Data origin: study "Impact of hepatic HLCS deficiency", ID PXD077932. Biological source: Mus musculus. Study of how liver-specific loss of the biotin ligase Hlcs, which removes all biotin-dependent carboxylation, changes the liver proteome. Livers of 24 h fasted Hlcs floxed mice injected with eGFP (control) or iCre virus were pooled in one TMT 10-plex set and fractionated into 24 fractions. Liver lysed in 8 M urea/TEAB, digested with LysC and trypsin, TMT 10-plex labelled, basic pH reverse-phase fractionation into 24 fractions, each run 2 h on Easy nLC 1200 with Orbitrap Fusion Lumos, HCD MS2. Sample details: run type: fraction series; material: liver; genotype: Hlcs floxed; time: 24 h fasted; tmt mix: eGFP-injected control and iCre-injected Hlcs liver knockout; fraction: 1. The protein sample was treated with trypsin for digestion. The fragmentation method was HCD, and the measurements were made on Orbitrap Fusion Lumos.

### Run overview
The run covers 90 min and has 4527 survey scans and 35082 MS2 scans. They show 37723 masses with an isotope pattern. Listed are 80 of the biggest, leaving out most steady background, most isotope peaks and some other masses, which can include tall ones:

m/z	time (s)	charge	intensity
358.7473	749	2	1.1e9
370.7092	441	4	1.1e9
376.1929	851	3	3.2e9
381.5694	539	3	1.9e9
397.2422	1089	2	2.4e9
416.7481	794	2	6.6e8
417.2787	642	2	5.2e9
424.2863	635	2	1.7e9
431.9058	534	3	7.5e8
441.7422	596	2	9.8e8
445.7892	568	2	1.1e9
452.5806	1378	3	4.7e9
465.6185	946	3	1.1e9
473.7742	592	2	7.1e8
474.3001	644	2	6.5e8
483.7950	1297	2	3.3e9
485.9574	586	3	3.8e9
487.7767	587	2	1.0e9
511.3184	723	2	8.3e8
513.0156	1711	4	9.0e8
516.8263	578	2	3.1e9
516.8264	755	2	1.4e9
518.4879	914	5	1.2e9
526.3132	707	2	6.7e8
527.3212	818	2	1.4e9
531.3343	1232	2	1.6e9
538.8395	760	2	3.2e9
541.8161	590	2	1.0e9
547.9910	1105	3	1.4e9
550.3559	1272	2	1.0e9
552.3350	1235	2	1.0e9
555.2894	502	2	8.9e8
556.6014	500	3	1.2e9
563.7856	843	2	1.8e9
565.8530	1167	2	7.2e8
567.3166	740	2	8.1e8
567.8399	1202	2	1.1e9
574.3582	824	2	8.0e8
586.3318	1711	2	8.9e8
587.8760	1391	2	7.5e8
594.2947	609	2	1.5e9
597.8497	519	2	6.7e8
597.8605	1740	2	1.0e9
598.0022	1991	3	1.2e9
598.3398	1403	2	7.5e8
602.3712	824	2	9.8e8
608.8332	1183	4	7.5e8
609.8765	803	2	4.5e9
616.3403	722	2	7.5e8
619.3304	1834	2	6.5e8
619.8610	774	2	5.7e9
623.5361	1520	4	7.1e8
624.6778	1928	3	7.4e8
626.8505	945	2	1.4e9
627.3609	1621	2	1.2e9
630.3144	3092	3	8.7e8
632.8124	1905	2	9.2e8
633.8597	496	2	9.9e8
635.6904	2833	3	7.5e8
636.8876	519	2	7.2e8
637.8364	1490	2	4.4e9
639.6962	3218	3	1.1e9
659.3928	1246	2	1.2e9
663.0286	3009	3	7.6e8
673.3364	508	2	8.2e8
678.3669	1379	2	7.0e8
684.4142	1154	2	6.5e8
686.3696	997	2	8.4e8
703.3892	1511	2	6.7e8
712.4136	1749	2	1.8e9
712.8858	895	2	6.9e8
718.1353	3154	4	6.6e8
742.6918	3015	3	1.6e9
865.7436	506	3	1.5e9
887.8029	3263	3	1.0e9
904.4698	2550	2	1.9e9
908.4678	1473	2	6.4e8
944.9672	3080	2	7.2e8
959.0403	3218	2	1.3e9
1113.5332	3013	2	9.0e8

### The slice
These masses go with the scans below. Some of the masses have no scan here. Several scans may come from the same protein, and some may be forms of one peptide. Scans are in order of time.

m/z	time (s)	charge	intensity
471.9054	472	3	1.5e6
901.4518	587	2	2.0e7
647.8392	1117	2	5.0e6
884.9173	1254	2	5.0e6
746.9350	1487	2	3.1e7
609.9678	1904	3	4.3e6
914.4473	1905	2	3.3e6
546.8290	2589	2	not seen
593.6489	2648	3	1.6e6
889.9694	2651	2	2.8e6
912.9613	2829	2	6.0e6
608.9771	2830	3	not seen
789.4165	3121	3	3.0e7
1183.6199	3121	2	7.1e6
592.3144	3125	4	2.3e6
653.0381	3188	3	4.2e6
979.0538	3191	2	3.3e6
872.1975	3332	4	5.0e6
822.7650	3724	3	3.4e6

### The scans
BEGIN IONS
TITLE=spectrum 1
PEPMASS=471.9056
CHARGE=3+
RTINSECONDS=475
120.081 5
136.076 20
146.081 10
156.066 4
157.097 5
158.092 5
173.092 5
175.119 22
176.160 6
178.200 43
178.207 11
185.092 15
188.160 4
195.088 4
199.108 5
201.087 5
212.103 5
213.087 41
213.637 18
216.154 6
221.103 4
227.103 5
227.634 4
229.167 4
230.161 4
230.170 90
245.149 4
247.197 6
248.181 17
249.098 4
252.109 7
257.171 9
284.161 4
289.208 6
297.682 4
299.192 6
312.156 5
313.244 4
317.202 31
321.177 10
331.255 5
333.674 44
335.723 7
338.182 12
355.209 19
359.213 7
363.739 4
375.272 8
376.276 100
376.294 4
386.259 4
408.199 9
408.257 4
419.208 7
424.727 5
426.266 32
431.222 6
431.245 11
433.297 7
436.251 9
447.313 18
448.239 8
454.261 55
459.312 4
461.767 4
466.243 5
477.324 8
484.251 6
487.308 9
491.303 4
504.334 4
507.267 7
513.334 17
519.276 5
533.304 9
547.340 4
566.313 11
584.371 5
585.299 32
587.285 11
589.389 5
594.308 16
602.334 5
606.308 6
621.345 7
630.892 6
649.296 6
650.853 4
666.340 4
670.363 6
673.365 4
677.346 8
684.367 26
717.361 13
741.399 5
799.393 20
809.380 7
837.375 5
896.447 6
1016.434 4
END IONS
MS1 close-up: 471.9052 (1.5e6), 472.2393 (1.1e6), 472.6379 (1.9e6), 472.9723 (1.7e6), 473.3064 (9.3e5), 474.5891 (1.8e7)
Fragment matches: [(175.12, "y1"), (419.21, "y3"), (649.30, "y5"), (317.20, "b1"), (454.26, "b2"), (227.63, "b2^2"), (666.34, "b4"), (333.67, "b4^2"), (158.09, "y1-17"), (355.21, "y3-64"), (484.25, "y4-64"), (585.30, "y5-64"), (684.37, "y6-64"), (799.39, "y7-64"), (896.45, "y8-64"), (436.25, "b2-18"), (533.30, "b3-18"), (424.73, "b6-18^2"), (289.21, "a1"), (426.27, "a2"), (312.16, "PDV internal"), (230.17, "intact tag")]
Top hit: (+229.16)-SHPDVTEPM(+15.99)R (very likely, 95%)
From: Ral GTPase-activating protein subunit alpha-2 (Ralgapa2, A3KGS3)

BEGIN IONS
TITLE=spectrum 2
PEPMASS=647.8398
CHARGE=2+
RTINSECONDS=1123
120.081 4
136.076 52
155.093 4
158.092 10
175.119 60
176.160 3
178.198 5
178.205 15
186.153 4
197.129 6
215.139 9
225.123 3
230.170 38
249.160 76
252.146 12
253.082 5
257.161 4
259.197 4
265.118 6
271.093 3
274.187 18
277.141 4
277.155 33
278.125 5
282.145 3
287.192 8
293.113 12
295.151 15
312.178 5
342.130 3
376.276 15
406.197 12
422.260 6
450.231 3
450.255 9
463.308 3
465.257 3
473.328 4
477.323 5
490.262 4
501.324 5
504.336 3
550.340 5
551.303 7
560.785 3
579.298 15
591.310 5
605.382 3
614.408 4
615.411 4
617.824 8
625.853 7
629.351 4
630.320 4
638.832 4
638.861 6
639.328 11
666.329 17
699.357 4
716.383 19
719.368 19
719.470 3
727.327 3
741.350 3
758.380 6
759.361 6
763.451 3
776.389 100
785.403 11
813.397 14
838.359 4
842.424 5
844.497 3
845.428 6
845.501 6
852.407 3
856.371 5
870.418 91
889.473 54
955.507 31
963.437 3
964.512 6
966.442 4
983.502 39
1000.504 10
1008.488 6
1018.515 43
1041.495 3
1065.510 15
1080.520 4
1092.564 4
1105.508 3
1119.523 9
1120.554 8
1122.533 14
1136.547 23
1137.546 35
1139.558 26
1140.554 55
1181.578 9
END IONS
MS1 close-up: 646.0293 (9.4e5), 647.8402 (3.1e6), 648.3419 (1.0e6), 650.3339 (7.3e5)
Fragment matches: [(175.12, "y1"), (312.18, "y2"), (629.35, "y5"), (716.38, "y6"), (845.43, "y7"), (1008.49, "y8"), (287.19, "b1"), (450.26, "b2"), (579.30, "b3"), (666.33, "b4"), (813.40, "b5"), (870.42, "b6"), (983.50, "b7"), (1120.55, "b8"), (560.79, "b8^2"), (158.09, "y1-17"), (295.15, "y2-17"), (465.26, "y4-17"), (699.36, "y6-17"), (852.41, "b6-18"), (259.20, "a1"), (422.26, "a2"), (551.30, "a3"), (785.40, "a5"), (842.42, "a6"), (955.51, "a7"), (1092.56, "a8"), (638.83, "precursor-18^2"), (639.33, "precursor-17^2"), (120.08, "imm. F"), (136.08, "imm. Y"), (230.17, "intact tag")]
Top hit: (+229.16)-GYESFGIHR (near certain, 99%)
From: 1,4-alpha-glucan-branching enzyme (Gbe1, Q9D6Y9)

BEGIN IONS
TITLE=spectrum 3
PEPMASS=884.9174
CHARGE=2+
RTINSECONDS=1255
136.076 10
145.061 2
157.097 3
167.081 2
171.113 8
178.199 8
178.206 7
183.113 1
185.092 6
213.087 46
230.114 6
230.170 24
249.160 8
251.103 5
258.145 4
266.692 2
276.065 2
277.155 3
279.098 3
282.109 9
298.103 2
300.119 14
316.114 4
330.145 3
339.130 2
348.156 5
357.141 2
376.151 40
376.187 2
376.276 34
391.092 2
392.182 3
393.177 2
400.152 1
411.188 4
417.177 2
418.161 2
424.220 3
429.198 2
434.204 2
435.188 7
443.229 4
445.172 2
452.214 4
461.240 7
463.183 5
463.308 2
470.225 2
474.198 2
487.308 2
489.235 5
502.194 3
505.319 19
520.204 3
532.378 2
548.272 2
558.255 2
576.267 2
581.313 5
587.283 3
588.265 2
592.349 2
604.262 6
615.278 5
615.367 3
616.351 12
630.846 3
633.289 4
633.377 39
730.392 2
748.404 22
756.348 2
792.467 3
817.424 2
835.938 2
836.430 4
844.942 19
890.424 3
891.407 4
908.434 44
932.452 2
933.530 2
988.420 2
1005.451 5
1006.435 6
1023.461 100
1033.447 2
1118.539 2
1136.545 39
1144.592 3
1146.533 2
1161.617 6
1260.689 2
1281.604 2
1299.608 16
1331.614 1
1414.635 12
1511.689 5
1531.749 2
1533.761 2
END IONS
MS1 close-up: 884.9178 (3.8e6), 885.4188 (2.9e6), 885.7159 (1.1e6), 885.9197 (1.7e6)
Fragment matches: [(376.28, "y1"), (505.32, "y2"), (633.38, "y3"), (748.40, "y4"), (908.43, "y5"), (1023.46, "y6"), (1136.55, "y7"), (1299.61, "y8"), (1414.64, "y9"), (1511.69, "y10"), (756.35, "y10^2"), (171.11, "b2"), (258.15, "b3"), (470.23, "b5"), (633.29, "b6"), (487.31, "y2-18"), (615.37, "y3-18"), (616.35, "y3-17"), (730.39, "y4-18"), (890.42, "y5-18"), (891.41, "y5-17"), (1005.45, "y6-18"), (1006.44, "y6-17"), (1118.54, "y7-18"), (1281.60, "y8-18"), (452.21, "b5-18"), (615.28, "b6-18"), (145.06, "GS internal"), (157.10, "SP-28 internal"), (167.08, "SP-18 internal"), (185.09, "SP internal"), (213.09, "PD internal"), (249.16, "YI-28 internal"), (251.10, "DY-28 internal"), (276.07, "DC(+57.02) internal"), (277.16, "YI internal"), (279.10, "DY internal"), (282.11, "SPD-18 internal"), (300.12, "SPD internal"), (357.14, "GSPD internal"), (376.15, "PDY internal"), (391.09, "DC(+57.02)D internal"), (392.18, "DYI internal"), (463.18, "SPDY internal"), (489.24, "PDYI internal"), (604.26, "PDYID internal"), (136.08, "imm. Y"), (230.17, "intact tag")]
Top hit: LGSPDYIDC(+57.02)DQEK(+229.16) (near certain, 99%)
From: 6-phosphofructo-2-kinase/fructose-2,6-bisphosphatase 1 (Pfkfb1, P70266)

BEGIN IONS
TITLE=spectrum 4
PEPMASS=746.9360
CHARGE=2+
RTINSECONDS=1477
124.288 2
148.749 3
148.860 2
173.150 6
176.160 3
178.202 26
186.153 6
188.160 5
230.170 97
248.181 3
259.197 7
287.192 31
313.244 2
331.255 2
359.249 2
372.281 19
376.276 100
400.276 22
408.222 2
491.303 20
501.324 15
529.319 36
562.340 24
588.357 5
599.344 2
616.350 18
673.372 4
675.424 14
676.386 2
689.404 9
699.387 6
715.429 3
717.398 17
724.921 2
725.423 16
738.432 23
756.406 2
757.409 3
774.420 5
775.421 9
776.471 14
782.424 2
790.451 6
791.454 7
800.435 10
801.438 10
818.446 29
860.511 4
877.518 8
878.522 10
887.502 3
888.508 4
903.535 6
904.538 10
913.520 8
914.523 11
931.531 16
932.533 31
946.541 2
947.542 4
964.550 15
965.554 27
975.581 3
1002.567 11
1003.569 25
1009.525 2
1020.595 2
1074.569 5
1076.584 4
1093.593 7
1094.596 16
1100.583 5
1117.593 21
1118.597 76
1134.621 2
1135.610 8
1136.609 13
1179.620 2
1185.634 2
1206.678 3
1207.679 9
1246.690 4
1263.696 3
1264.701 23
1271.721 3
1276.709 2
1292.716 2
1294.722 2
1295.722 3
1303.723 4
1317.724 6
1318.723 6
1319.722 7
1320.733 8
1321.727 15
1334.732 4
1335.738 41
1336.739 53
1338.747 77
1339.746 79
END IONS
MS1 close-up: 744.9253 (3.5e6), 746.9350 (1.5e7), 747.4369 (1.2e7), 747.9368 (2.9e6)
Fragment matches: [(376.28, "y1"), (491.30, "y2"), (562.34, "y3"), (675.42, "y4"), (776.47, "y5"), (877.52, "y6"), (964.55, "y7"), (1093.59, "y8"), (1206.68, "y9"), (287.19, "b1"), (400.28, "b2"), (529.32, "b3"), (616.35, "b4"), (717.40, "b5"), (818.45, "b6"), (931.53, "b7"), (1002.57, "b8"), (1117.59, "b9"), (359.25, "y1-17"), (946.54, "y7-18"), (699.39, "b5-18"), (800.44, "b6-18"), (913.52, "b7-18"), (259.20, "a1"), (372.28, "a2"), (501.32, "a3"), (588.36, "a4"), (689.40, "a5"), (790.45, "a6"), (903.54, "a7"), (230.17, "intact tag"), (801.44, "b6-18+i")]
Top hit: (+229.16)-GLESTTLADK(+229.16) (near certain, 99%)
From: Cysteine and glycine-rich protein 1 (Csrp1, P97315)

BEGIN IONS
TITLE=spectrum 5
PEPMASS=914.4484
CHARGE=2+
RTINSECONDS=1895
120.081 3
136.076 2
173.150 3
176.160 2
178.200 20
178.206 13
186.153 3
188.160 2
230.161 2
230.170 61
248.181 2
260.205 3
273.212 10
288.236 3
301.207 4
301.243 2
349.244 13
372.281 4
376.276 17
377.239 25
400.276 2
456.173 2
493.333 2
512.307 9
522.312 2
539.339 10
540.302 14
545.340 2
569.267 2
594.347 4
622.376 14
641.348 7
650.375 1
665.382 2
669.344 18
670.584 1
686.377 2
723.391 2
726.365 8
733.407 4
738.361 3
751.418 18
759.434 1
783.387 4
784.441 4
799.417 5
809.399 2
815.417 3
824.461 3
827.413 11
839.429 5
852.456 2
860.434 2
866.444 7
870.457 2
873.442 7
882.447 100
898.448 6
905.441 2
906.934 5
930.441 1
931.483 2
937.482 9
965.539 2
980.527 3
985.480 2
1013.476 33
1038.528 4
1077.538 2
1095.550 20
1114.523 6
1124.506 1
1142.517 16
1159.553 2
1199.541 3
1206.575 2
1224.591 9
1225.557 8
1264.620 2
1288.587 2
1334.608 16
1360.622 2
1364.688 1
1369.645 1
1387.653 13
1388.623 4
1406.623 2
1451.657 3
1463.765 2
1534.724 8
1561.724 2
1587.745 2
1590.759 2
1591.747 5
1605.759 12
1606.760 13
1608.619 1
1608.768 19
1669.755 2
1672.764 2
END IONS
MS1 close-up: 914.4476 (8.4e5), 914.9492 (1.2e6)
Fragment matches: [(376.28, "y1"), (539.34, "y2"), (686.38, "y3"), (815.42, "y4"), (930.44, "y5"), (1159.55, "y8"), (1288.59, "y9"), (1451.66, "y10"), (377.24, "b1"), (540.30, "b2"), (669.34, "b3"), (726.37, "b4"), (827.41, "b5"), (898.45, "b6"), (1013.48, "b7"), (1142.52, "b8"), (522.31, "y2-17"), (622.38, "y3-64"), (751.42, "y4-64"), (866.44, "y5-64"), (937.48, "y6-64"), (1038.53, "y7-64"), (1095.55, "y8-64"), (1224.59, "y9-64"), (1387.65, "y10-64"), (809.40, "b5-18"), (1124.51, "b8-18"), (1225.56, "b9-64"), (1388.62, "b10-64"), (349.24, "a1"), (512.31, "a2"), (641.35, "a3"), (799.42, "a5"), (870.46, "a6"), (985.48, "a7"), (1114.52, "a8"), (882.45, "precursor-64^2"), (905.44, "precursor-18^2"), (120.08, "imm. F"), (136.08, "imm. Y"), (230.17, "intact tag")]
Top hit: (+229.16)-FYEGTADEM(+15.99)YK(+229.16) (near certain, 99%)
From: Hydroxyacylglutathione hydrolase, mitochondrial (Hagh, Q99KB8)

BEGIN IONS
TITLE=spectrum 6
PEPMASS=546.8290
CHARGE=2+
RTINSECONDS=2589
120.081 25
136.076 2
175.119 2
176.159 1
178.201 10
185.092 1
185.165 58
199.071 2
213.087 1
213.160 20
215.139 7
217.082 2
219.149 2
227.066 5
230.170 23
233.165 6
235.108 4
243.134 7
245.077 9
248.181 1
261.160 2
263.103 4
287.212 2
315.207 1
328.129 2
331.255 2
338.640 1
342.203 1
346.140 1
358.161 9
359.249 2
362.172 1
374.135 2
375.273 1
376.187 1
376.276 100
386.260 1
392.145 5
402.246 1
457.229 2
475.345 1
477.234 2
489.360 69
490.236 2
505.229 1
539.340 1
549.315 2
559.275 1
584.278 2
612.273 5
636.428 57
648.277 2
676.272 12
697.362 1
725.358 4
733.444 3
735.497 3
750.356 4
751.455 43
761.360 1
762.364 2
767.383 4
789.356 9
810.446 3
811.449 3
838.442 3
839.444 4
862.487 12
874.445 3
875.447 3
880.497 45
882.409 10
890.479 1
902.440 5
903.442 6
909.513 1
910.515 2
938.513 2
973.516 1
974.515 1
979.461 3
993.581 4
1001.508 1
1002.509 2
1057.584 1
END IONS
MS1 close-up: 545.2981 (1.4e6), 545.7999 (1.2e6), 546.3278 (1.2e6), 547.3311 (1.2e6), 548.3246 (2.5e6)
Fragment matches: [(376.28, "y1"), (489.36, "y2"), (636.43, "y3"), (751.46, "y4"), (880.50, "y5"), (993.58, "y6"), (213.16, "b2"), (342.20, "b3"), (457.23, "b4"), (359.25, "y1-17"), (733.44, "y4-18"), (862.49, "y5-18"), (185.17, "a2"), (215.14, "LE-28 internal"), (217.08, "ED-28 internal"), (227.07, "ED-18 internal"), (233.17, "FL-28 internal"), (235.11, "DF-28 internal"), (243.13, "LE internal"), (245.08, "ED internal"), (261.16, "FL internal"), (263.10, "DF internal"), (358.16, "LED internal"), (374.14, "EDF-18 internal"), (376.19, "DFL internal"), (392.15, "EDF internal"), (505.23, "LEDF internal"), (120.08, "imm. F"), (230.17, "intact tag")]
Top hit: VLEDFLK(+229.16) (near certain, 99%)
From: 6-phosphofructo-2-kinase/fructose-2,6-bisphosphatase 1 (Pfkfb1, P70266)

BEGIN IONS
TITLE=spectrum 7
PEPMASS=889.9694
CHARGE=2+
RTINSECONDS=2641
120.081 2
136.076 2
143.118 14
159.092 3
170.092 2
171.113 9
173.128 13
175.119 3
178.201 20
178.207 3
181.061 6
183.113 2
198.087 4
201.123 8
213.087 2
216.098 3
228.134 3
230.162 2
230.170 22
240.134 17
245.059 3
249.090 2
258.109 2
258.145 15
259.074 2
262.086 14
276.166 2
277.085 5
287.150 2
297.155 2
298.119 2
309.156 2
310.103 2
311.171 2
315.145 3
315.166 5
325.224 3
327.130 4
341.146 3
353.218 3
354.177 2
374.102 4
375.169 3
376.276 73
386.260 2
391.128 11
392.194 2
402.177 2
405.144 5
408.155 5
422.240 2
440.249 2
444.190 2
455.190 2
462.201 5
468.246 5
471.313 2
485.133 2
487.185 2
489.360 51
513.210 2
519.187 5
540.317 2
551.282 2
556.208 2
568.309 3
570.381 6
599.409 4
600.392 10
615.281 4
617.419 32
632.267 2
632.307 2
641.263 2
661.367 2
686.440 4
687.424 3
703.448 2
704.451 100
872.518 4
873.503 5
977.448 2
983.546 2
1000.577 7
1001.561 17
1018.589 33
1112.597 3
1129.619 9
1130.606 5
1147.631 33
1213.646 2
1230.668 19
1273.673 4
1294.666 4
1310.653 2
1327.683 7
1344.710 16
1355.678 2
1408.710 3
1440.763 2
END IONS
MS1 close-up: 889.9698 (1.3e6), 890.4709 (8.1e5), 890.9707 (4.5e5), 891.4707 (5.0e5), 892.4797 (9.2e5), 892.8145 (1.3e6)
Fragment matches: [(376.28, "y1"), (489.36, "y2"), (617.42, "y3"), (704.45, "y4"), (1018.59, "y6"), (1147.63, "y7"), (1294.67, "y8"), (1408.71, "y9"), (171.11, "b2"), (258.15, "b3"), (632.31, "b6"), (599.41, "y3-18"), (600.39, "y3-17"), (686.44, "y4-18"), (687.42, "y4-17"), (872.52, "y5-18"), (873.50, "y5-17"), (1000.58, "y6-18"), (1001.56, "y6-17"), (1129.62, "y7-18"), (1130.61, "y7-17"), (1230.67, "y8-64"), (1344.71, "y9-64"), (240.13, "b3-18"), (353.22, "b4-18"), (468.25, "b5-17"), (568.31, "b6-64"), (615.28, "b6-17"), (143.12, "a2"), (173.13, "IS-28 internal"), (183.11, "IS-18 internal"), (198.09, "SQ-18 internal"), (201.12, "IS internal"), (216.10, "SQ internal"), (228.13, "LN internal"), (249.09, "M(+15.99)E-28 internal"), (258.11, "EQ internal"), (259.07, "M(+15.99)E-18 internal"), (262.09, "NM(+15.99) internal"), (277.09, "M(+15.99)E internal"), (287.15, "QW-28 internal"), (297.16, "SLN-18 internal"), (315.15, "QW internal"), (315.17, "SLN internal"), (375.17, "LNM(+15.99) internal"), (391.13, "NM(+15.99)E internal"), (402.18, "QWS internal"), (405.14, "M(+15.99)EQ internal"), (444.19, "EQW internal"), (462.20, "SLNM(+15.99) internal"), (519.19, "NM(+15.99)EQ internal"), (159.09, "imm. W"), (230.17, "intact tag")]
Top hit: GISLNM(+15.99)EQWSQLK(+229.16) (near certain, 99%)
From: Activated RNA polymerase II transcriptional coactivator p15 (Sub1, P11031)

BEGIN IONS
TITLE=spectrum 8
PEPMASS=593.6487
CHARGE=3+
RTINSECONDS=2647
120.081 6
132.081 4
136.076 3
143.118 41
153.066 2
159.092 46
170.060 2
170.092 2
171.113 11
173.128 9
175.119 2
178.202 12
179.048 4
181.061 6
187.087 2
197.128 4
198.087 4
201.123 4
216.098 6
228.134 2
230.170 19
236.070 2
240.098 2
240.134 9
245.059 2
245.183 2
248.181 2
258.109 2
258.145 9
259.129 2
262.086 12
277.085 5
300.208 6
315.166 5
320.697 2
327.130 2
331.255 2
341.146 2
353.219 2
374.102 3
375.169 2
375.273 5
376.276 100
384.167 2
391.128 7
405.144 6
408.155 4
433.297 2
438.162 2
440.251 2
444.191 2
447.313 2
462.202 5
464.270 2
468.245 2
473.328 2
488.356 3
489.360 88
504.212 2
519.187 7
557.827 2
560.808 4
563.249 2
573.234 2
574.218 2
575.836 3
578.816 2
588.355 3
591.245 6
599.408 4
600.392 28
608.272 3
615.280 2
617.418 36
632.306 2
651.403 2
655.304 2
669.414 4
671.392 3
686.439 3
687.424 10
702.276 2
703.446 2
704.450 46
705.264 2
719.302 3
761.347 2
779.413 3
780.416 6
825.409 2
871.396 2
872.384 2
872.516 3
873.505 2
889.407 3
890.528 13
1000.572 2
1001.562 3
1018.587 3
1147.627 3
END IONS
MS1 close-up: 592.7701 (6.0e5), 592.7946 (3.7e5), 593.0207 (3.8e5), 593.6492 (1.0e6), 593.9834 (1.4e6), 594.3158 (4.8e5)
The same neutral mass as scan 7, in a different charge state and at about the same time. The peaks in common include that scan's b3, b6, y1, y2, y3, y4, y6 and y7.
Fragment matches: [(376.28, "y1"), (489.36, "y2"), (245.18, "y2^2"), (617.42, "y3"), (704.45, "y4"), (890.53, "y5"), (1018.59, "y6"), (1147.63, "y7"), (171.11, "b2"), (258.15, "b3"), (632.31, "b6"), (761.35, "b7"), (889.41, "b8"), (599.41, "y3-18"), (600.39, "y3-17"), (686.44, "y4-18"), (687.42, "y4-17"), (872.52, "y5-18"), (873.51, "y5-17"), (1000.57, "y6-18"), (1001.56, "y6-17"), (240.13, "b3-18"), (353.22, "b4-18"), (468.25, "b5-17"), (615.28, "b6-17"), (825.41, "b8-64"), (871.40, "b8-18"), (872.38, "b8-17"), (143.12, "a2"), (173.13, "IS-28 internal"), (198.09, "SQ-18 internal"), (201.12, "IS internal"), (216.10, "SQ internal"), (228.13, "LN internal"), (240.10, "EQ-18 internal"), (258.11, "EQ internal"), (262.09, "NM(+15.99) internal"), (277.09, "M(+15.99)E internal"), (315.17, "SLN internal"), (375.17, "LNM(+15.99) internal"), (391.13, "NM(+15.99)E internal"), (405.14, "M(+15.99)EQ internal"), (444.19, "EQW internal"), (462.20, "SLNM(+15.99) internal"), (504.21, "LNM(+15.99)E internal"), (519.19, "NM(+15.99)EQ internal"), (159.09, "imm. W"), (230.17, "intact tag")]
Top hit: GISLNM(+15.99)EQWSQLK(+229.16) (near certain, 99%)
From: Activated RNA polymerase II transcriptional coactivator p15 (Sub1, P11031)

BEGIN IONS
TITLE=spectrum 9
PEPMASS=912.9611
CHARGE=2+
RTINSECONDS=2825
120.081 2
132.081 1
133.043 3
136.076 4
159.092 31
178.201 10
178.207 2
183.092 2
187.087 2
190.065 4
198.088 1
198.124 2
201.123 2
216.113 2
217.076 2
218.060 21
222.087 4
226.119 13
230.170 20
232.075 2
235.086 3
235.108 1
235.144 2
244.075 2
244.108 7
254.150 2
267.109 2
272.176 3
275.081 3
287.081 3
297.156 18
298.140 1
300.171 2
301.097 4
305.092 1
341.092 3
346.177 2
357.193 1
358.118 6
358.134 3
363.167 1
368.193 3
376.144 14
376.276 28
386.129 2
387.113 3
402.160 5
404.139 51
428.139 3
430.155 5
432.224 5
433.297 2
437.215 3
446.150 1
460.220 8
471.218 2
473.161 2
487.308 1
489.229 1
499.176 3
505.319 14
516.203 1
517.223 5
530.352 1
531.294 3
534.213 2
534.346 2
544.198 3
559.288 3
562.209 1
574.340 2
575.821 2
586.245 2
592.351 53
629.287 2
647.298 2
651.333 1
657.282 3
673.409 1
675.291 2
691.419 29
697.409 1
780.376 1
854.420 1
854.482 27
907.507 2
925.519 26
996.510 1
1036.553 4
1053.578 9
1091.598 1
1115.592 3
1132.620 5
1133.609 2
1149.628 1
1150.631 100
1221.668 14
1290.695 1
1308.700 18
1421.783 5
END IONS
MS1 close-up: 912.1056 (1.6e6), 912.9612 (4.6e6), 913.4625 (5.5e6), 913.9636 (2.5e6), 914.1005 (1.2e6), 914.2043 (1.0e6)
Fragment matches: [(376.28, "y1"), (505.32, "y2"), (592.35, "y3"), (691.42, "y4"), (854.48, "y5"), (925.52, "y6"), (1053.58, "y7"), (1150.63, "y8"), (575.82, "y8^2"), (1221.67, "y9"), (1308.70, "y10"), (1421.78, "y11"), (218.06, "b2"), (404.14, "b3"), (517.22, "b4"), (675.29, "b6"), (487.31, "y2-18"), (574.34, "y3-18"), (673.41, "y4-18"), (907.51, "y6-18"), (1036.55, "y7-17"), (1132.62, "y8-18"), (1133.61, "y8-17"), (1290.70, "y10-18"), (386.13, "b3-18"), (586.25, "b5-18"), (657.28, "b6-18"), (133.04, "a1"), (190.07, "a2"), (376.14, "a3"), (489.23, "a4"), (647.30, "a6"), (198.12, "PQ-28 internal"), (201.12, "LS internal"), (216.11, "GW-28 internal"), (226.12, "PQ internal"), (235.11, "AY internal"), (244.11, "GW internal"), (272.18, "WL-28 internal"), (297.16, "APQ internal"), (300.17, "WL internal"), (357.19, "GWL internal"), (363.17, "QAY internal"), (368.19, "APQA internal"), (460.22, "PQAY internal"), (559.29, "PQAYV internal"), (136.08, "imm. Y"), (159.09, "imm. W"), (230.17, "intact tag")]
Top hit: C(+57.02)GWLSAPQAYVSEK(+229.16) (near certain, 99%)
From: 1,4-alpha-glucan-branching enzyme (Gbe1, Q9D6Y9)

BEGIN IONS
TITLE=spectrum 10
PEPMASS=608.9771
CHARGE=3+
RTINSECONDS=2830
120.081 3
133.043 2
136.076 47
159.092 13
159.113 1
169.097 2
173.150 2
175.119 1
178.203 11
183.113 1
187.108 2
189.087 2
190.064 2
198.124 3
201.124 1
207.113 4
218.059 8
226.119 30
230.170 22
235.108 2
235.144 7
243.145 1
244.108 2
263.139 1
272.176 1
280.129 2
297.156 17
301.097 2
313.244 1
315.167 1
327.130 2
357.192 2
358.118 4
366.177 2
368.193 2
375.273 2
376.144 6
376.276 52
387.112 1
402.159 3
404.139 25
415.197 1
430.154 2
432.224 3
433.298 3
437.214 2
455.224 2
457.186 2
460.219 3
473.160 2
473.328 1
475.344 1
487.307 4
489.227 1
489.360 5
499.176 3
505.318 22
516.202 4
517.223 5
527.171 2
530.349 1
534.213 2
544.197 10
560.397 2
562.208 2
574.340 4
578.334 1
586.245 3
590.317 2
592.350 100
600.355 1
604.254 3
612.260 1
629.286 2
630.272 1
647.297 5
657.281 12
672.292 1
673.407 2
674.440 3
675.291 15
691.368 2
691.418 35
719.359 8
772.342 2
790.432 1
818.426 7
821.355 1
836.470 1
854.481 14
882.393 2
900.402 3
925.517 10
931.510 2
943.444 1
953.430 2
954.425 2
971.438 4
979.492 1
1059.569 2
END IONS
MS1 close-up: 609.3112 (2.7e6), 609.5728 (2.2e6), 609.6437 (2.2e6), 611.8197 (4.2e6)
The same neutral mass as scan 9, in a different charge state and at about the same time. The peaks in common include that scan's b4, b6, y1, y2, y3, y4, y5 and y6.
Fragment matches: [(376.28, "y1"), (505.32, "y2"), (592.35, "y3"), (691.42, "y4"), (854.48, "y5"), (925.52, "y6"), (218.06, "b2"), (404.14, "b3"), (517.22, "b4"), (604.25, "b5"), (675.29, "b6"), (772.34, "b7"), (900.40, "b8"), (971.44, "b9"), (487.31, "y2-18"), (574.34, "y3-18"), (673.41, "y4-18"), (836.47, "y5-18"), (586.25, "b5-18"), (657.28, "b6-18"), (882.39, "b8-18"), (953.43, "b9-18"), (133.04, "a1"), (190.06, "a2"), (376.14, "a3"), (489.23, "a4"), (647.30, "a6"), (943.44, "a9"), (159.11, "VS-28 internal"), (169.10, "AP internal"), (183.11, "LS-18 internal"), (187.11, "VS internal"), (198.12, "PQ-28 internal"), (201.12, "LS internal"), (207.11, "AY-28 internal"), (226.12, "PQ internal"), (235.11, "AY internal"), (235.14, "YV-28 internal"), (244.11, "GW internal"), (263.14, "YV internal"), (297.16, "APQ internal"), (357.19, "GWL internal"), (368.19, "APQA internal"), (460.22, "PQAY internal"), (136.08, "imm. Y"), (159.09, "imm. W"), (230.17, "intact tag"), (954.43, "b9-18+i")]
Top hit: C(+57.02)GWLSAPQAYVSEK(+229.16) (near certain, 99%)
From: 1,4-alpha-glucan-branching enzyme (Gbe1, Q9D6Y9)

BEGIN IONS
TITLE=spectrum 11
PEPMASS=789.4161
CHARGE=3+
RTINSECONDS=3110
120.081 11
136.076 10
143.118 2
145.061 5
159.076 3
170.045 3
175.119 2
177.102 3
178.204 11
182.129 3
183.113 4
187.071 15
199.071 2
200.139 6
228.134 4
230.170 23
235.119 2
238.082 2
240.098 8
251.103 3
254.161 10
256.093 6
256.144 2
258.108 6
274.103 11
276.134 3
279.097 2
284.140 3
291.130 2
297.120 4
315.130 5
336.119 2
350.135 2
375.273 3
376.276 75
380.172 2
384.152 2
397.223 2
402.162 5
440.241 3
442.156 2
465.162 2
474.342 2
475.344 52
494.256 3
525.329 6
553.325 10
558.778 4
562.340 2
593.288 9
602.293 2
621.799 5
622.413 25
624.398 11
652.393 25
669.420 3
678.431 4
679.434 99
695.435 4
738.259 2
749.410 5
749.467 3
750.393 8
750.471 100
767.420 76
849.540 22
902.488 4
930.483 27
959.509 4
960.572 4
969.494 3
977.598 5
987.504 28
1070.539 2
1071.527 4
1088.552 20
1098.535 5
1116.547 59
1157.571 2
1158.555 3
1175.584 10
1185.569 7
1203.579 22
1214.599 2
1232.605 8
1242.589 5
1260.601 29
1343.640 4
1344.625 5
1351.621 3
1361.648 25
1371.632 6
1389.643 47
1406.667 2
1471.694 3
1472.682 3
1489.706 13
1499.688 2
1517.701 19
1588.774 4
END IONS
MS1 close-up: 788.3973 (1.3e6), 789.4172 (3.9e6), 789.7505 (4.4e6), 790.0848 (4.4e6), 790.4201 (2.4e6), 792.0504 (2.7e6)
Fragment matches: [(376.28, "y1"), (475.34, "y2"), (622.41, "y3"), (679.43, "y4"), (750.47, "y5"), (849.54, "y6"), (977.60, "y7"), (254.16, "b2"), (440.24, "b3"), (553.33, "b4"), (652.39, "b5"), (767.42, "b6"), (930.48, "b7"), (987.50, "b8"), (494.26, "b8^2"), (1116.55, "b9"), (558.78, "b9^2"), (1203.58, "b10"), (602.29, "b10^2"), (1260.60, "b11"), (1389.64, "b12"), (1517.70, "b13"), (960.57, "y7-17"), (749.41, "b6-18"), (750.39, "b6-17"), (969.49, "b8-18"), (1098.54, "b9-18"), (1185.57, "b10-18"), (593.29, "b10-18^2"), (1242.59, "b11-18"), (621.80, "b11-18^2"), (1371.63, "b12-18"), (1499.69, "b13-18"), (525.33, "a4"), (624.40, "a5"), (902.49, "a7"), (959.51, "a8"), (1088.55, "a9"), (1175.58, "a10"), (1232.61, "a11"), (1361.65, "a12"), (1489.71, "a13"), (145.06, "SG internal"), (159.08, "GE-28 internal"), (187.07, "GE internal"), (200.14, "QV-28 internal"), (228.13, "QV internal"), (240.10, "EQ-18 internal"), (251.10, "DY-28 internal"), (256.09, "GES-18 internal"), (256.14, "PW-28 internal"), (258.11, "EQ internal"), (274.10, "GES internal"), (276.13, "AGF internal"), (279.10, "DY internal"), (284.14, "PW internal"), (297.12, "GEQ-18 internal"), (315.13, "GEQ internal"), (336.12, "DYG internal"), (350.14, "YGE internal"), (397.22, "PWL internal"), (402.16, "SGEQ internal"), (465.16, "DYGE internal"), (120.08, "imm. F"), (136.08, "imm. Y"), (230.17, "intact tag")]
Top hit: RPWLVDYGESGEQVAGFVK(+229.16) (near certain, 99%)
From: Lysosomal protective protein (Ctsa, P16675)

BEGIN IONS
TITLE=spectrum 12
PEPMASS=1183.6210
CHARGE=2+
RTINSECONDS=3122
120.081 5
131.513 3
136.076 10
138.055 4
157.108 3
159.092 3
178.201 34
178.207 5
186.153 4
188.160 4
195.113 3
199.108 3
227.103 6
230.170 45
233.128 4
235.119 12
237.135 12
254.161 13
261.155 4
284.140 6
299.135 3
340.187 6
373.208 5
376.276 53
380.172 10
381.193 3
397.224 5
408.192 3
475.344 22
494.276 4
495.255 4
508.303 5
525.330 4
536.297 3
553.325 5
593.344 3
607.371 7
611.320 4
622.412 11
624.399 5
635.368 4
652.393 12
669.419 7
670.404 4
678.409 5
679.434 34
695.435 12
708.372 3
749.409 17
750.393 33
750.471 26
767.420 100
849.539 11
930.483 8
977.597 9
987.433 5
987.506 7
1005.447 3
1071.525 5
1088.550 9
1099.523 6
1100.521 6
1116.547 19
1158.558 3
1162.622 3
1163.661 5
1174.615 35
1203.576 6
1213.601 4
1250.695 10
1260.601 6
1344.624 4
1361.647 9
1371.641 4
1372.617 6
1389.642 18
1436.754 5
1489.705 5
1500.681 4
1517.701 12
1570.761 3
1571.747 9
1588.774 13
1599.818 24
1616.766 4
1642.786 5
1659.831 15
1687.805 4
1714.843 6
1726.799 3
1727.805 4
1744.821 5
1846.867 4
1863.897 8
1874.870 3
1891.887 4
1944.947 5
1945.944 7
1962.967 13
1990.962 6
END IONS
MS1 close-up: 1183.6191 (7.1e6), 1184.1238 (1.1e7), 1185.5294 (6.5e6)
Same neutral mass as scan 11, in a different charge state and at about the same time. Shared peaks include that scan's b13, y1, y2, y3, y4, y5, y6 and y7.
Fragment matches: [(376.28, "y1"), (475.34, "y2"), (622.41, "y3"), (679.43, "y4"), (750.47, "y5"), (849.54, "y6"), (977.60, "y7"), (1163.66, "y9"), (1250.70, "y10"), (1436.75, "y12"), (1599.82, "y13"), (1714.84, "y14"), (254.16, "b2"), (553.33, "b4"), (652.39, "b5"), (767.42, "b6"), (930.48, "b7"), (987.51, "b8"), (1116.55, "b9"), (1203.58, "b10"), (1260.60, "b11"), (1389.64, "b12"), (1517.70, "b13"), (1616.77, "b14"), (1687.81, "b15"), (1744.82, "b16"), (1891.89, "b17"), (1990.96, "b18"), (237.14, "b2-17"), (536.30, "b4-17"), (635.37, "b5-17"), (749.41, "b6-18"), (750.39, "b6-17"), (1099.52, "b9-17"), (1371.64, "b12-18"), (1372.62, "b12-17"), (1500.68, "b13-17"), (1727.81, "b16-17"), (1874.87, "b17-17"), (525.33, "a4"), (624.40, "a5"), (1088.55, "a9"), (1361.65, "a12"), (1489.71, "a13"), (1588.77, "a14"), (1863.90, "a17"), (1962.97, "a18"), (1174.62, "precursor-18^2"), (284.14, "PW internal"), (397.22, "PWL internal"), (611.32, "PWLVD internal"), (120.08, "imm. F"), (136.08, "imm. Y"), (159.09, "imm. W"), (230.17, "intact tag"), (1100.52, "b9-17+i")]
Top hit: RPWLVDYGESGEQVAGFVK(+229.16) (near certain, 99%)
From: Lysosomal protective protein (Ctsa, P16675)

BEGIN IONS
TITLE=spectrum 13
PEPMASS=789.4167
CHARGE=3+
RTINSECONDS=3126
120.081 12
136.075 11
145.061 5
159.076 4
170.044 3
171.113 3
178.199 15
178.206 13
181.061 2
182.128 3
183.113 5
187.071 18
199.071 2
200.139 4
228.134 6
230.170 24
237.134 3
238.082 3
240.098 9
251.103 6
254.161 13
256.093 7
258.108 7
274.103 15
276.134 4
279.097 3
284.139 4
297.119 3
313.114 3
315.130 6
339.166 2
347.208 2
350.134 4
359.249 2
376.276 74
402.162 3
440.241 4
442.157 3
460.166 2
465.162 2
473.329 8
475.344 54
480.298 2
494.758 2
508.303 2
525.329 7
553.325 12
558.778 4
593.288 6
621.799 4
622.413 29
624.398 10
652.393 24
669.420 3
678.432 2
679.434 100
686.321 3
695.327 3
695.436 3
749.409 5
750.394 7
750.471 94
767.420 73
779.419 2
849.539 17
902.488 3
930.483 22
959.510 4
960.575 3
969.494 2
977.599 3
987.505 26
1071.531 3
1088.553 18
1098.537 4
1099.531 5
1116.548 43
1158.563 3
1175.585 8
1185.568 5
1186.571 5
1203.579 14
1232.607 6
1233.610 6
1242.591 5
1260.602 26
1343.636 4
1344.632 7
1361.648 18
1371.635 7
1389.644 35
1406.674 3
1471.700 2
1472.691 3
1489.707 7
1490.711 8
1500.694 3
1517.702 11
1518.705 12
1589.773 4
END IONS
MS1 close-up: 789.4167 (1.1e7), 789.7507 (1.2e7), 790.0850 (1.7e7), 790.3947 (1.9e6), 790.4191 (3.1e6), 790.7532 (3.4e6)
Same neutral mass as scan 12, in a different charge state and at about the same time. Shared peaks include scan 12's b13, y1, y2, y3, y4, y5, y6 and y7.
Fragment matches: [(376.28, "y1"), (475.34, "y2"), (622.41, "y3"), (679.43, "y4"), (750.47, "y5"), (849.54, "y6"), (977.60, "y7"), (254.16, "b2"), (440.24, "b3"), (553.33, "b4"), (652.39, "b5"), (767.42, "b6"), (930.48, "b7"), (987.51, "b8"), (1116.55, "b9"), (558.78, "b9^2"), (1203.58, "b10"), (1260.60, "b11"), (1389.64, "b12"), (695.33, "b12^2"), (1517.70, "b13"), (359.25, "y1-17"), (960.58, "y7-17"), (237.13, "b2-17"), (749.41, "b6-18"), (750.39, "b6-17"), (969.49, "b8-18"), (1098.54, "b9-18"), (1099.53, "b9-17"), (1185.57, "b10-18"), (593.29, "b10-18^2"), (1242.59, "b11-18"), (621.80, "b11-18^2"), (1371.64, "b12-18"), (686.32, "b12-18^2"), (525.33, "a4"), (624.40, "a5"), (902.49, "a7"), (959.51, "a8"), (1088.55, "a9"), (1175.59, "a10"), (1232.61, "a11"), (1361.65, "a12"), (1489.71, "a13"), (145.06, "SG internal"), (159.08, "GE-28 internal"), (171.11, "VA internal"), (187.07, "GE internal"), (200.14, "QV-28 internal"), (228.13, "QV internal"), (240.10, "EQ-18 internal"), (251.10, "DY-28 internal"), (256.09, "GES-18 internal"), (258.11, "EQ internal"), (274.10, "GES internal"), (276.13, "AGF internal"), (279.10, "DY internal"), (284.14, "PW internal"), (297.12, "GEQ-18 internal"), (315.13, "GEQ internal"), (350.13, "YGE internal"), (402.16, "SGEQ internal"), (465.16, "DYGE internal"), (120.08, "imm. F"), (136.08, "imm. Y"), (230.17, "intact tag"), (1186.57, "b10-18+i"), (1233.61, "a11+i"), (1490.71, "a13+i"), (1518.71, "b13+i")]
Top hit: RPWLVDYGESGEQVAGFVK(+229.16) (near certain, 99%)
From: Lysosomal protective protein (Ctsa, P16675)

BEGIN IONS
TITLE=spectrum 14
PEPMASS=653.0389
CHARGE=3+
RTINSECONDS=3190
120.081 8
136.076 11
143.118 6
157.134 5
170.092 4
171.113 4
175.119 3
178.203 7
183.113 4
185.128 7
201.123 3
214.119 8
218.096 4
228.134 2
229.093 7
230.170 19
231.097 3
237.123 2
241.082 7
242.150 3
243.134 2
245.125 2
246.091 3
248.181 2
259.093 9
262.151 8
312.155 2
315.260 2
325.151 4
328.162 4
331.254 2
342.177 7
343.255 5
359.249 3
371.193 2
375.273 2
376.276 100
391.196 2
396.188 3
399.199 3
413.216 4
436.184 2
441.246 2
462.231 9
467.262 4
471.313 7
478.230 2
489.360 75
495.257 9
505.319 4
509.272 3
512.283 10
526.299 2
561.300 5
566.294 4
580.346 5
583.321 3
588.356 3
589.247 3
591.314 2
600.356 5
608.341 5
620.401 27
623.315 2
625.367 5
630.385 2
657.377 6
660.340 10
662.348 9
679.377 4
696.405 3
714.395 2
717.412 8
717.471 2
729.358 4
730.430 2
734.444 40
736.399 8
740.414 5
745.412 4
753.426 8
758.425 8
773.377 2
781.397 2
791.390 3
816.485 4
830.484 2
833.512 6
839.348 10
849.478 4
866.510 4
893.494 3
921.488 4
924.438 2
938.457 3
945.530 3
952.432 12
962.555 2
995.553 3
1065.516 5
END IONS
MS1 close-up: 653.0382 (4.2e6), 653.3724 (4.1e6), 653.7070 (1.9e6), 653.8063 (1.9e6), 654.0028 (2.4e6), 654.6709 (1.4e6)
Fragment matches: [(376.28, "y1"), (489.36, "y2"), (620.40, "y3"), (734.44, "y4"), (833.51, "y5"), (962.56, "y6"), (185.13, "b2"), (512.28, "b5"), (625.37, "b6"), (696.41, "b7"), (753.43, "b8"), (866.51, "b9"), (995.55, "b10"), (359.25, "y1-17"), (717.41, "y4-17"), (816.49, "y5-17"), (945.53, "y6-17"), (495.26, "b5-17"), (608.34, "b6-17"), (679.38, "b7-17"), (736.40, "b8-17"), (849.48, "b9-17"), (157.13, "a2"), (143.12, "AV-28 internal"), (171.11, "AV internal"), (214.12, "VN internal"), (218.10, "NM-28 internal"), (228.13, "NI internal"), (229.09, "NN internal"), (231.10, "EE-28 internal"), (241.08, "EE-18 internal"), (242.15, "IAG internal"), (243.13, "IE internal"), (246.09, "NM internal"), (259.09, "EE internal"), (328.16, "VNN internal"), (342.18, "NNI internal"), (371.19, "AGIE internal"), (399.20, "AVNN internal"), (413.22, "NNIA internal"), (441.25, "VNNI internal"), (230.17, "intact tag")]
Top hit: LAVNNIAGIEEVNMIK(+229.16) (near certain, 99%)
From: Transcription factor BTF3 homolog 4 (Btf3l4, Q9CQH7)

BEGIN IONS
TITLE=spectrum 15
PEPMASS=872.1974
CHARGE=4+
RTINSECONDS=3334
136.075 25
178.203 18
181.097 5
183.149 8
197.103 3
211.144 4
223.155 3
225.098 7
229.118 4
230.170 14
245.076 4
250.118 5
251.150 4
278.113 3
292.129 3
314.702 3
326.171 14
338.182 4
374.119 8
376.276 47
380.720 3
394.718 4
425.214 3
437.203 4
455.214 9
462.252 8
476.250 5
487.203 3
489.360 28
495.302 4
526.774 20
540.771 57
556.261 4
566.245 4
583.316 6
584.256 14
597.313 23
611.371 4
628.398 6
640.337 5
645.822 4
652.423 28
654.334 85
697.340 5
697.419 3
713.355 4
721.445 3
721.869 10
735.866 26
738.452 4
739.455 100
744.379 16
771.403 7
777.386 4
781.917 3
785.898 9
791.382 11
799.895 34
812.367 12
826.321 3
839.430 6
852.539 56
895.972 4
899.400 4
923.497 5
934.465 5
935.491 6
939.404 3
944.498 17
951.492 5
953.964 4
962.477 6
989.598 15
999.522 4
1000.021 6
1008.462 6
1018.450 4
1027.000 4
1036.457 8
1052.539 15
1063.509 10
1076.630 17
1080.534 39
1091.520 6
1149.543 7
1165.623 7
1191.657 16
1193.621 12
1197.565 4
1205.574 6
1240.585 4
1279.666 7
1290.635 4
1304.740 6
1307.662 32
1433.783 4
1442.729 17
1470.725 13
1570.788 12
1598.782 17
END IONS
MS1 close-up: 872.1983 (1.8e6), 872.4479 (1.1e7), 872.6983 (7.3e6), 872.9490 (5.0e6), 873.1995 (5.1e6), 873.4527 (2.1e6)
Fragment matches: [(376.28, "y1"), (489.36, "y2"), (652.42, "y3"), (739.46, "y4"), (852.54, "y5"), (989.60, "y6"), (495.30, "y6^2"), (1076.63, "y7"), (1191.66, "y8"), (1304.74, "y9"), (1433.78, "y10"), (781.92, "y11^2"), (839.43, "y12^2"), (895.97, "y13^2"), (944.50, "y14^2"), (628.40, "b3"), (314.70, "b3^2"), (394.72, "b4^2"), (951.49, "b5"), (476.25, "b5^2"), (1080.53, "b6"), (540.77, "b6^2"), (1193.62, "b7"), (597.31, "b7^2"), (1307.66, "b8"), (654.33, "b8^2"), (1470.73, "b9"), (735.87, "b9^2"), (1598.78, "b10"), (799.90, "b10^2"), (962.48, "b13^2"), (1027.00, "b14^2"), (1091.52, "b15^2"), (1205.57, "b17^2"), (721.45, "y4-18"), (935.49, "y14-18^2"), (999.52, "y15-18^2"), (1000.02, "y15-17^2"), (611.37, "b3-17"), (771.40, "b4-17"), (934.47, "b5-17"), (1063.51, "b6-17"), (1290.64, "b8-17"), (645.82, "b8-17^2"), (791.38, "b10-17^2"), (953.96, "b13-17^2"), (1240.59, "b18-17^2"), (923.50, "a5"), (1052.54, "a6"), (1165.62, "a7"), (1279.67, "a8"), (1442.73, "a9"), (1570.79, "a10"), (183.15, "PL-28 internal"), (197.10, "SH-28 internal"), (211.14, "PL internal"), (223.16, "HL-28 internal"), (225.10, "SH internal"), (229.12, "LD internal"), (245.08, "DE internal"), (250.12, "NY-28 internal"), (251.15, "HL internal"), (278.11, "NY internal"), (292.13, "YQ internal"), (326.17, "PLD internal"), (338.18, "SHL internal"), (374.12, "DEE internal"), (425.21, "SHLS internal"), (455.21, "PLDE internal"), (487.20, "LDEE internal"), (584.26, "PLDEE internal"), (697.34, "PLDEEL internal"), (136.08, "imm. Y"), (230.17, "intact tag")]
Top hit: (+229.16)-RIEC(+57.02)YEINYQPLDEELDSHLSYIK(+229.16) (near certain, 99%)
From: 6-phosphofructo-2-kinase/fructose-2,6-bisphosphatase 1 (Pfkfb1, P70266)

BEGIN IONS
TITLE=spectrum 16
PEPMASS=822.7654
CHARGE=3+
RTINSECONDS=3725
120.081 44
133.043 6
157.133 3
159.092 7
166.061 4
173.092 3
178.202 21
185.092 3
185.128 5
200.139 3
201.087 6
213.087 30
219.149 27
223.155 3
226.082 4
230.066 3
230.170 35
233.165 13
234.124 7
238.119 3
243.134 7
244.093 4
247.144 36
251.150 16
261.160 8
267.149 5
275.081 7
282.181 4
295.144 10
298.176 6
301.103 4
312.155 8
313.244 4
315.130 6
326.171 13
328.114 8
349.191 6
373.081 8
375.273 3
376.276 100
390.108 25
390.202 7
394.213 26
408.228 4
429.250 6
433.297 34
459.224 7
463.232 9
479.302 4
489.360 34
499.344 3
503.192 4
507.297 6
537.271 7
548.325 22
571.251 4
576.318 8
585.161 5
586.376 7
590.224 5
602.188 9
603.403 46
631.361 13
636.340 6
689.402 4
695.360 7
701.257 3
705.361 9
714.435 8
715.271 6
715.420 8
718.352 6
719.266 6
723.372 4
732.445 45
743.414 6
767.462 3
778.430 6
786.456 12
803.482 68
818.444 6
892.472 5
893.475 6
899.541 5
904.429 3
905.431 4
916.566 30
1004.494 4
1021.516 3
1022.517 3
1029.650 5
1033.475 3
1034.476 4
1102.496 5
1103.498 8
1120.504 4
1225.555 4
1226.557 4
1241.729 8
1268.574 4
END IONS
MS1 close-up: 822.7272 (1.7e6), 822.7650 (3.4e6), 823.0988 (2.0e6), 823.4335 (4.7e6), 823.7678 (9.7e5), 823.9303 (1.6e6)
Fragment matches: [(376.28, "y1"), (489.36, "y2"), (603.40, "y3"), (732.45, "y4"), (803.48, "y5"), (916.57, "y6"), (1029.65, "y7"), (1241.73, "y9"), (247.14, "b2"), (394.21, "b3"), (507.30, "b4"), (636.34, "b5"), (723.37, "b6"), (1225.56, "b10"), (586.38, "y3-17"), (714.44, "y4-18"), (715.42, "y4-17"), (786.46, "y5-17"), (899.54, "y6-17"), (705.36, "b6-18"), (818.44, "b7-18"), (219.15, "a2"), (479.30, "a4"), (157.13, "IA-28 internal"), (173.09, "AE-28 internal"), (185.09, "DP-28 internal"), (185.13, "IA internal"), (201.09, "AE internal"), (213.09, "DP internal"), (226.08, "EN-18 internal"), (233.17, "FI-28 internal"), (243.13, "IE internal"), (244.09, "EN internal"), (261.16, "FI internal"), (267.15, "FF-28 internal"), (275.08, "C(+57.02)N internal"), (295.14, "FF internal"), (315.13, "AEN internal"), (326.17, "PDI internal"), (328.11, "DPD internal"), (390.11, "C(+57.02)ND internal"), (390.20, "FIE internal"), (408.23, "FFI internal"), (503.19, "IC(+57.02)ND internal"), (537.27, "FFIE internal"), (120.08, "imm. F"), (133.04, "imm. C(cam)"), (230.17, "intact tag"), (1226.56, "b10+i")]
Top hit: VFFIESIC(+57.02)NDPDIIAENIK(+229.16) (near certain, 99%)
From: 6-phosphofructo-2-kinase/fructose-2,6-bisphosphatase 1 (Pfkfb1, P70266)

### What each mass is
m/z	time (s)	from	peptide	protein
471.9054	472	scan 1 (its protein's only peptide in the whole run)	(+229.16)-SHPDVTEPM(+15.99)R	Ralgapa2 (rests on one peptide)
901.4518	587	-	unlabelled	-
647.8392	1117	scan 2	(+229.16)-GYESFGIHR	Gbe1
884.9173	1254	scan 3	LGSPDYIDC(+57.02)DQEK(+229.16)	Pfkfb1
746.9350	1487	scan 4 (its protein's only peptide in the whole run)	(+229.16)-GLESTTLADK(+229.16)	Csrp1 (rests on one peptide)
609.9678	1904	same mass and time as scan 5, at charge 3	(+229.16)-FYEGTADEM(+15.99)YK(+229.16)	Hagh
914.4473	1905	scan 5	(+229.16)-FYEGTADEM(+15.99)YK(+229.16)	Hagh
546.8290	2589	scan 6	VLEDFLK(+229.16)	Pfkfb1
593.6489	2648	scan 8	GISLNM(+15.99)EQWSQLK(+229.16)	Sub1
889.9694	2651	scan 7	GISLNM(+15.99)EQWSQLK(+229.16)	Sub1
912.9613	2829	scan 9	C(+57.02)GWLSAPQAYVSEK(+229.16)	Gbe1
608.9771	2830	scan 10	C(+57.02)GWLSAPQAYVSEK(+229.16)	Gbe1
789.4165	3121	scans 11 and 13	RPWLVDYGESGEQVAGFVK(+229.16)	Ctsa
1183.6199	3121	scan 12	RPWLVDYGESGEQVAGFVK(+229.16)	Ctsa
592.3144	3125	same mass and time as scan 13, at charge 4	RPWLVDYGESGEQVAGFVK(+229.16)	Ctsa
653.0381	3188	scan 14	LAVNNIAGIEEVNMIK(+229.16)	Btf3l4
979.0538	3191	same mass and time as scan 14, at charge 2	LAVNNIAGIEEVNMIK(+229.16)	Btf3l4
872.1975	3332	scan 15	(+229.16)-RIEC(+57.02)YEINYQPLDEELDSHLSYIK(+229.16)	Pfkfb1
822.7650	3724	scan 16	VFFIESIC(+57.02)NDPDIIAENIK(+229.16)	Pfkfb1

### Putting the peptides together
- Scans 2, 9 and 10: 2 peptides of 1,4-alpha-glucan-branching enzyme (Gbe1, Q9D6Y9). These scans cover residues 72-80 and 594-607 of its 702 residues.
- Scans 3, 6, 15 and 16: 4 peptides of 6-phosphofructo-2-kinase/fructose-2,6-bisphosphatase 1 (Pfkfb1, P70266). These scans cover residues 154-172 and 176-219 of its 471 residues.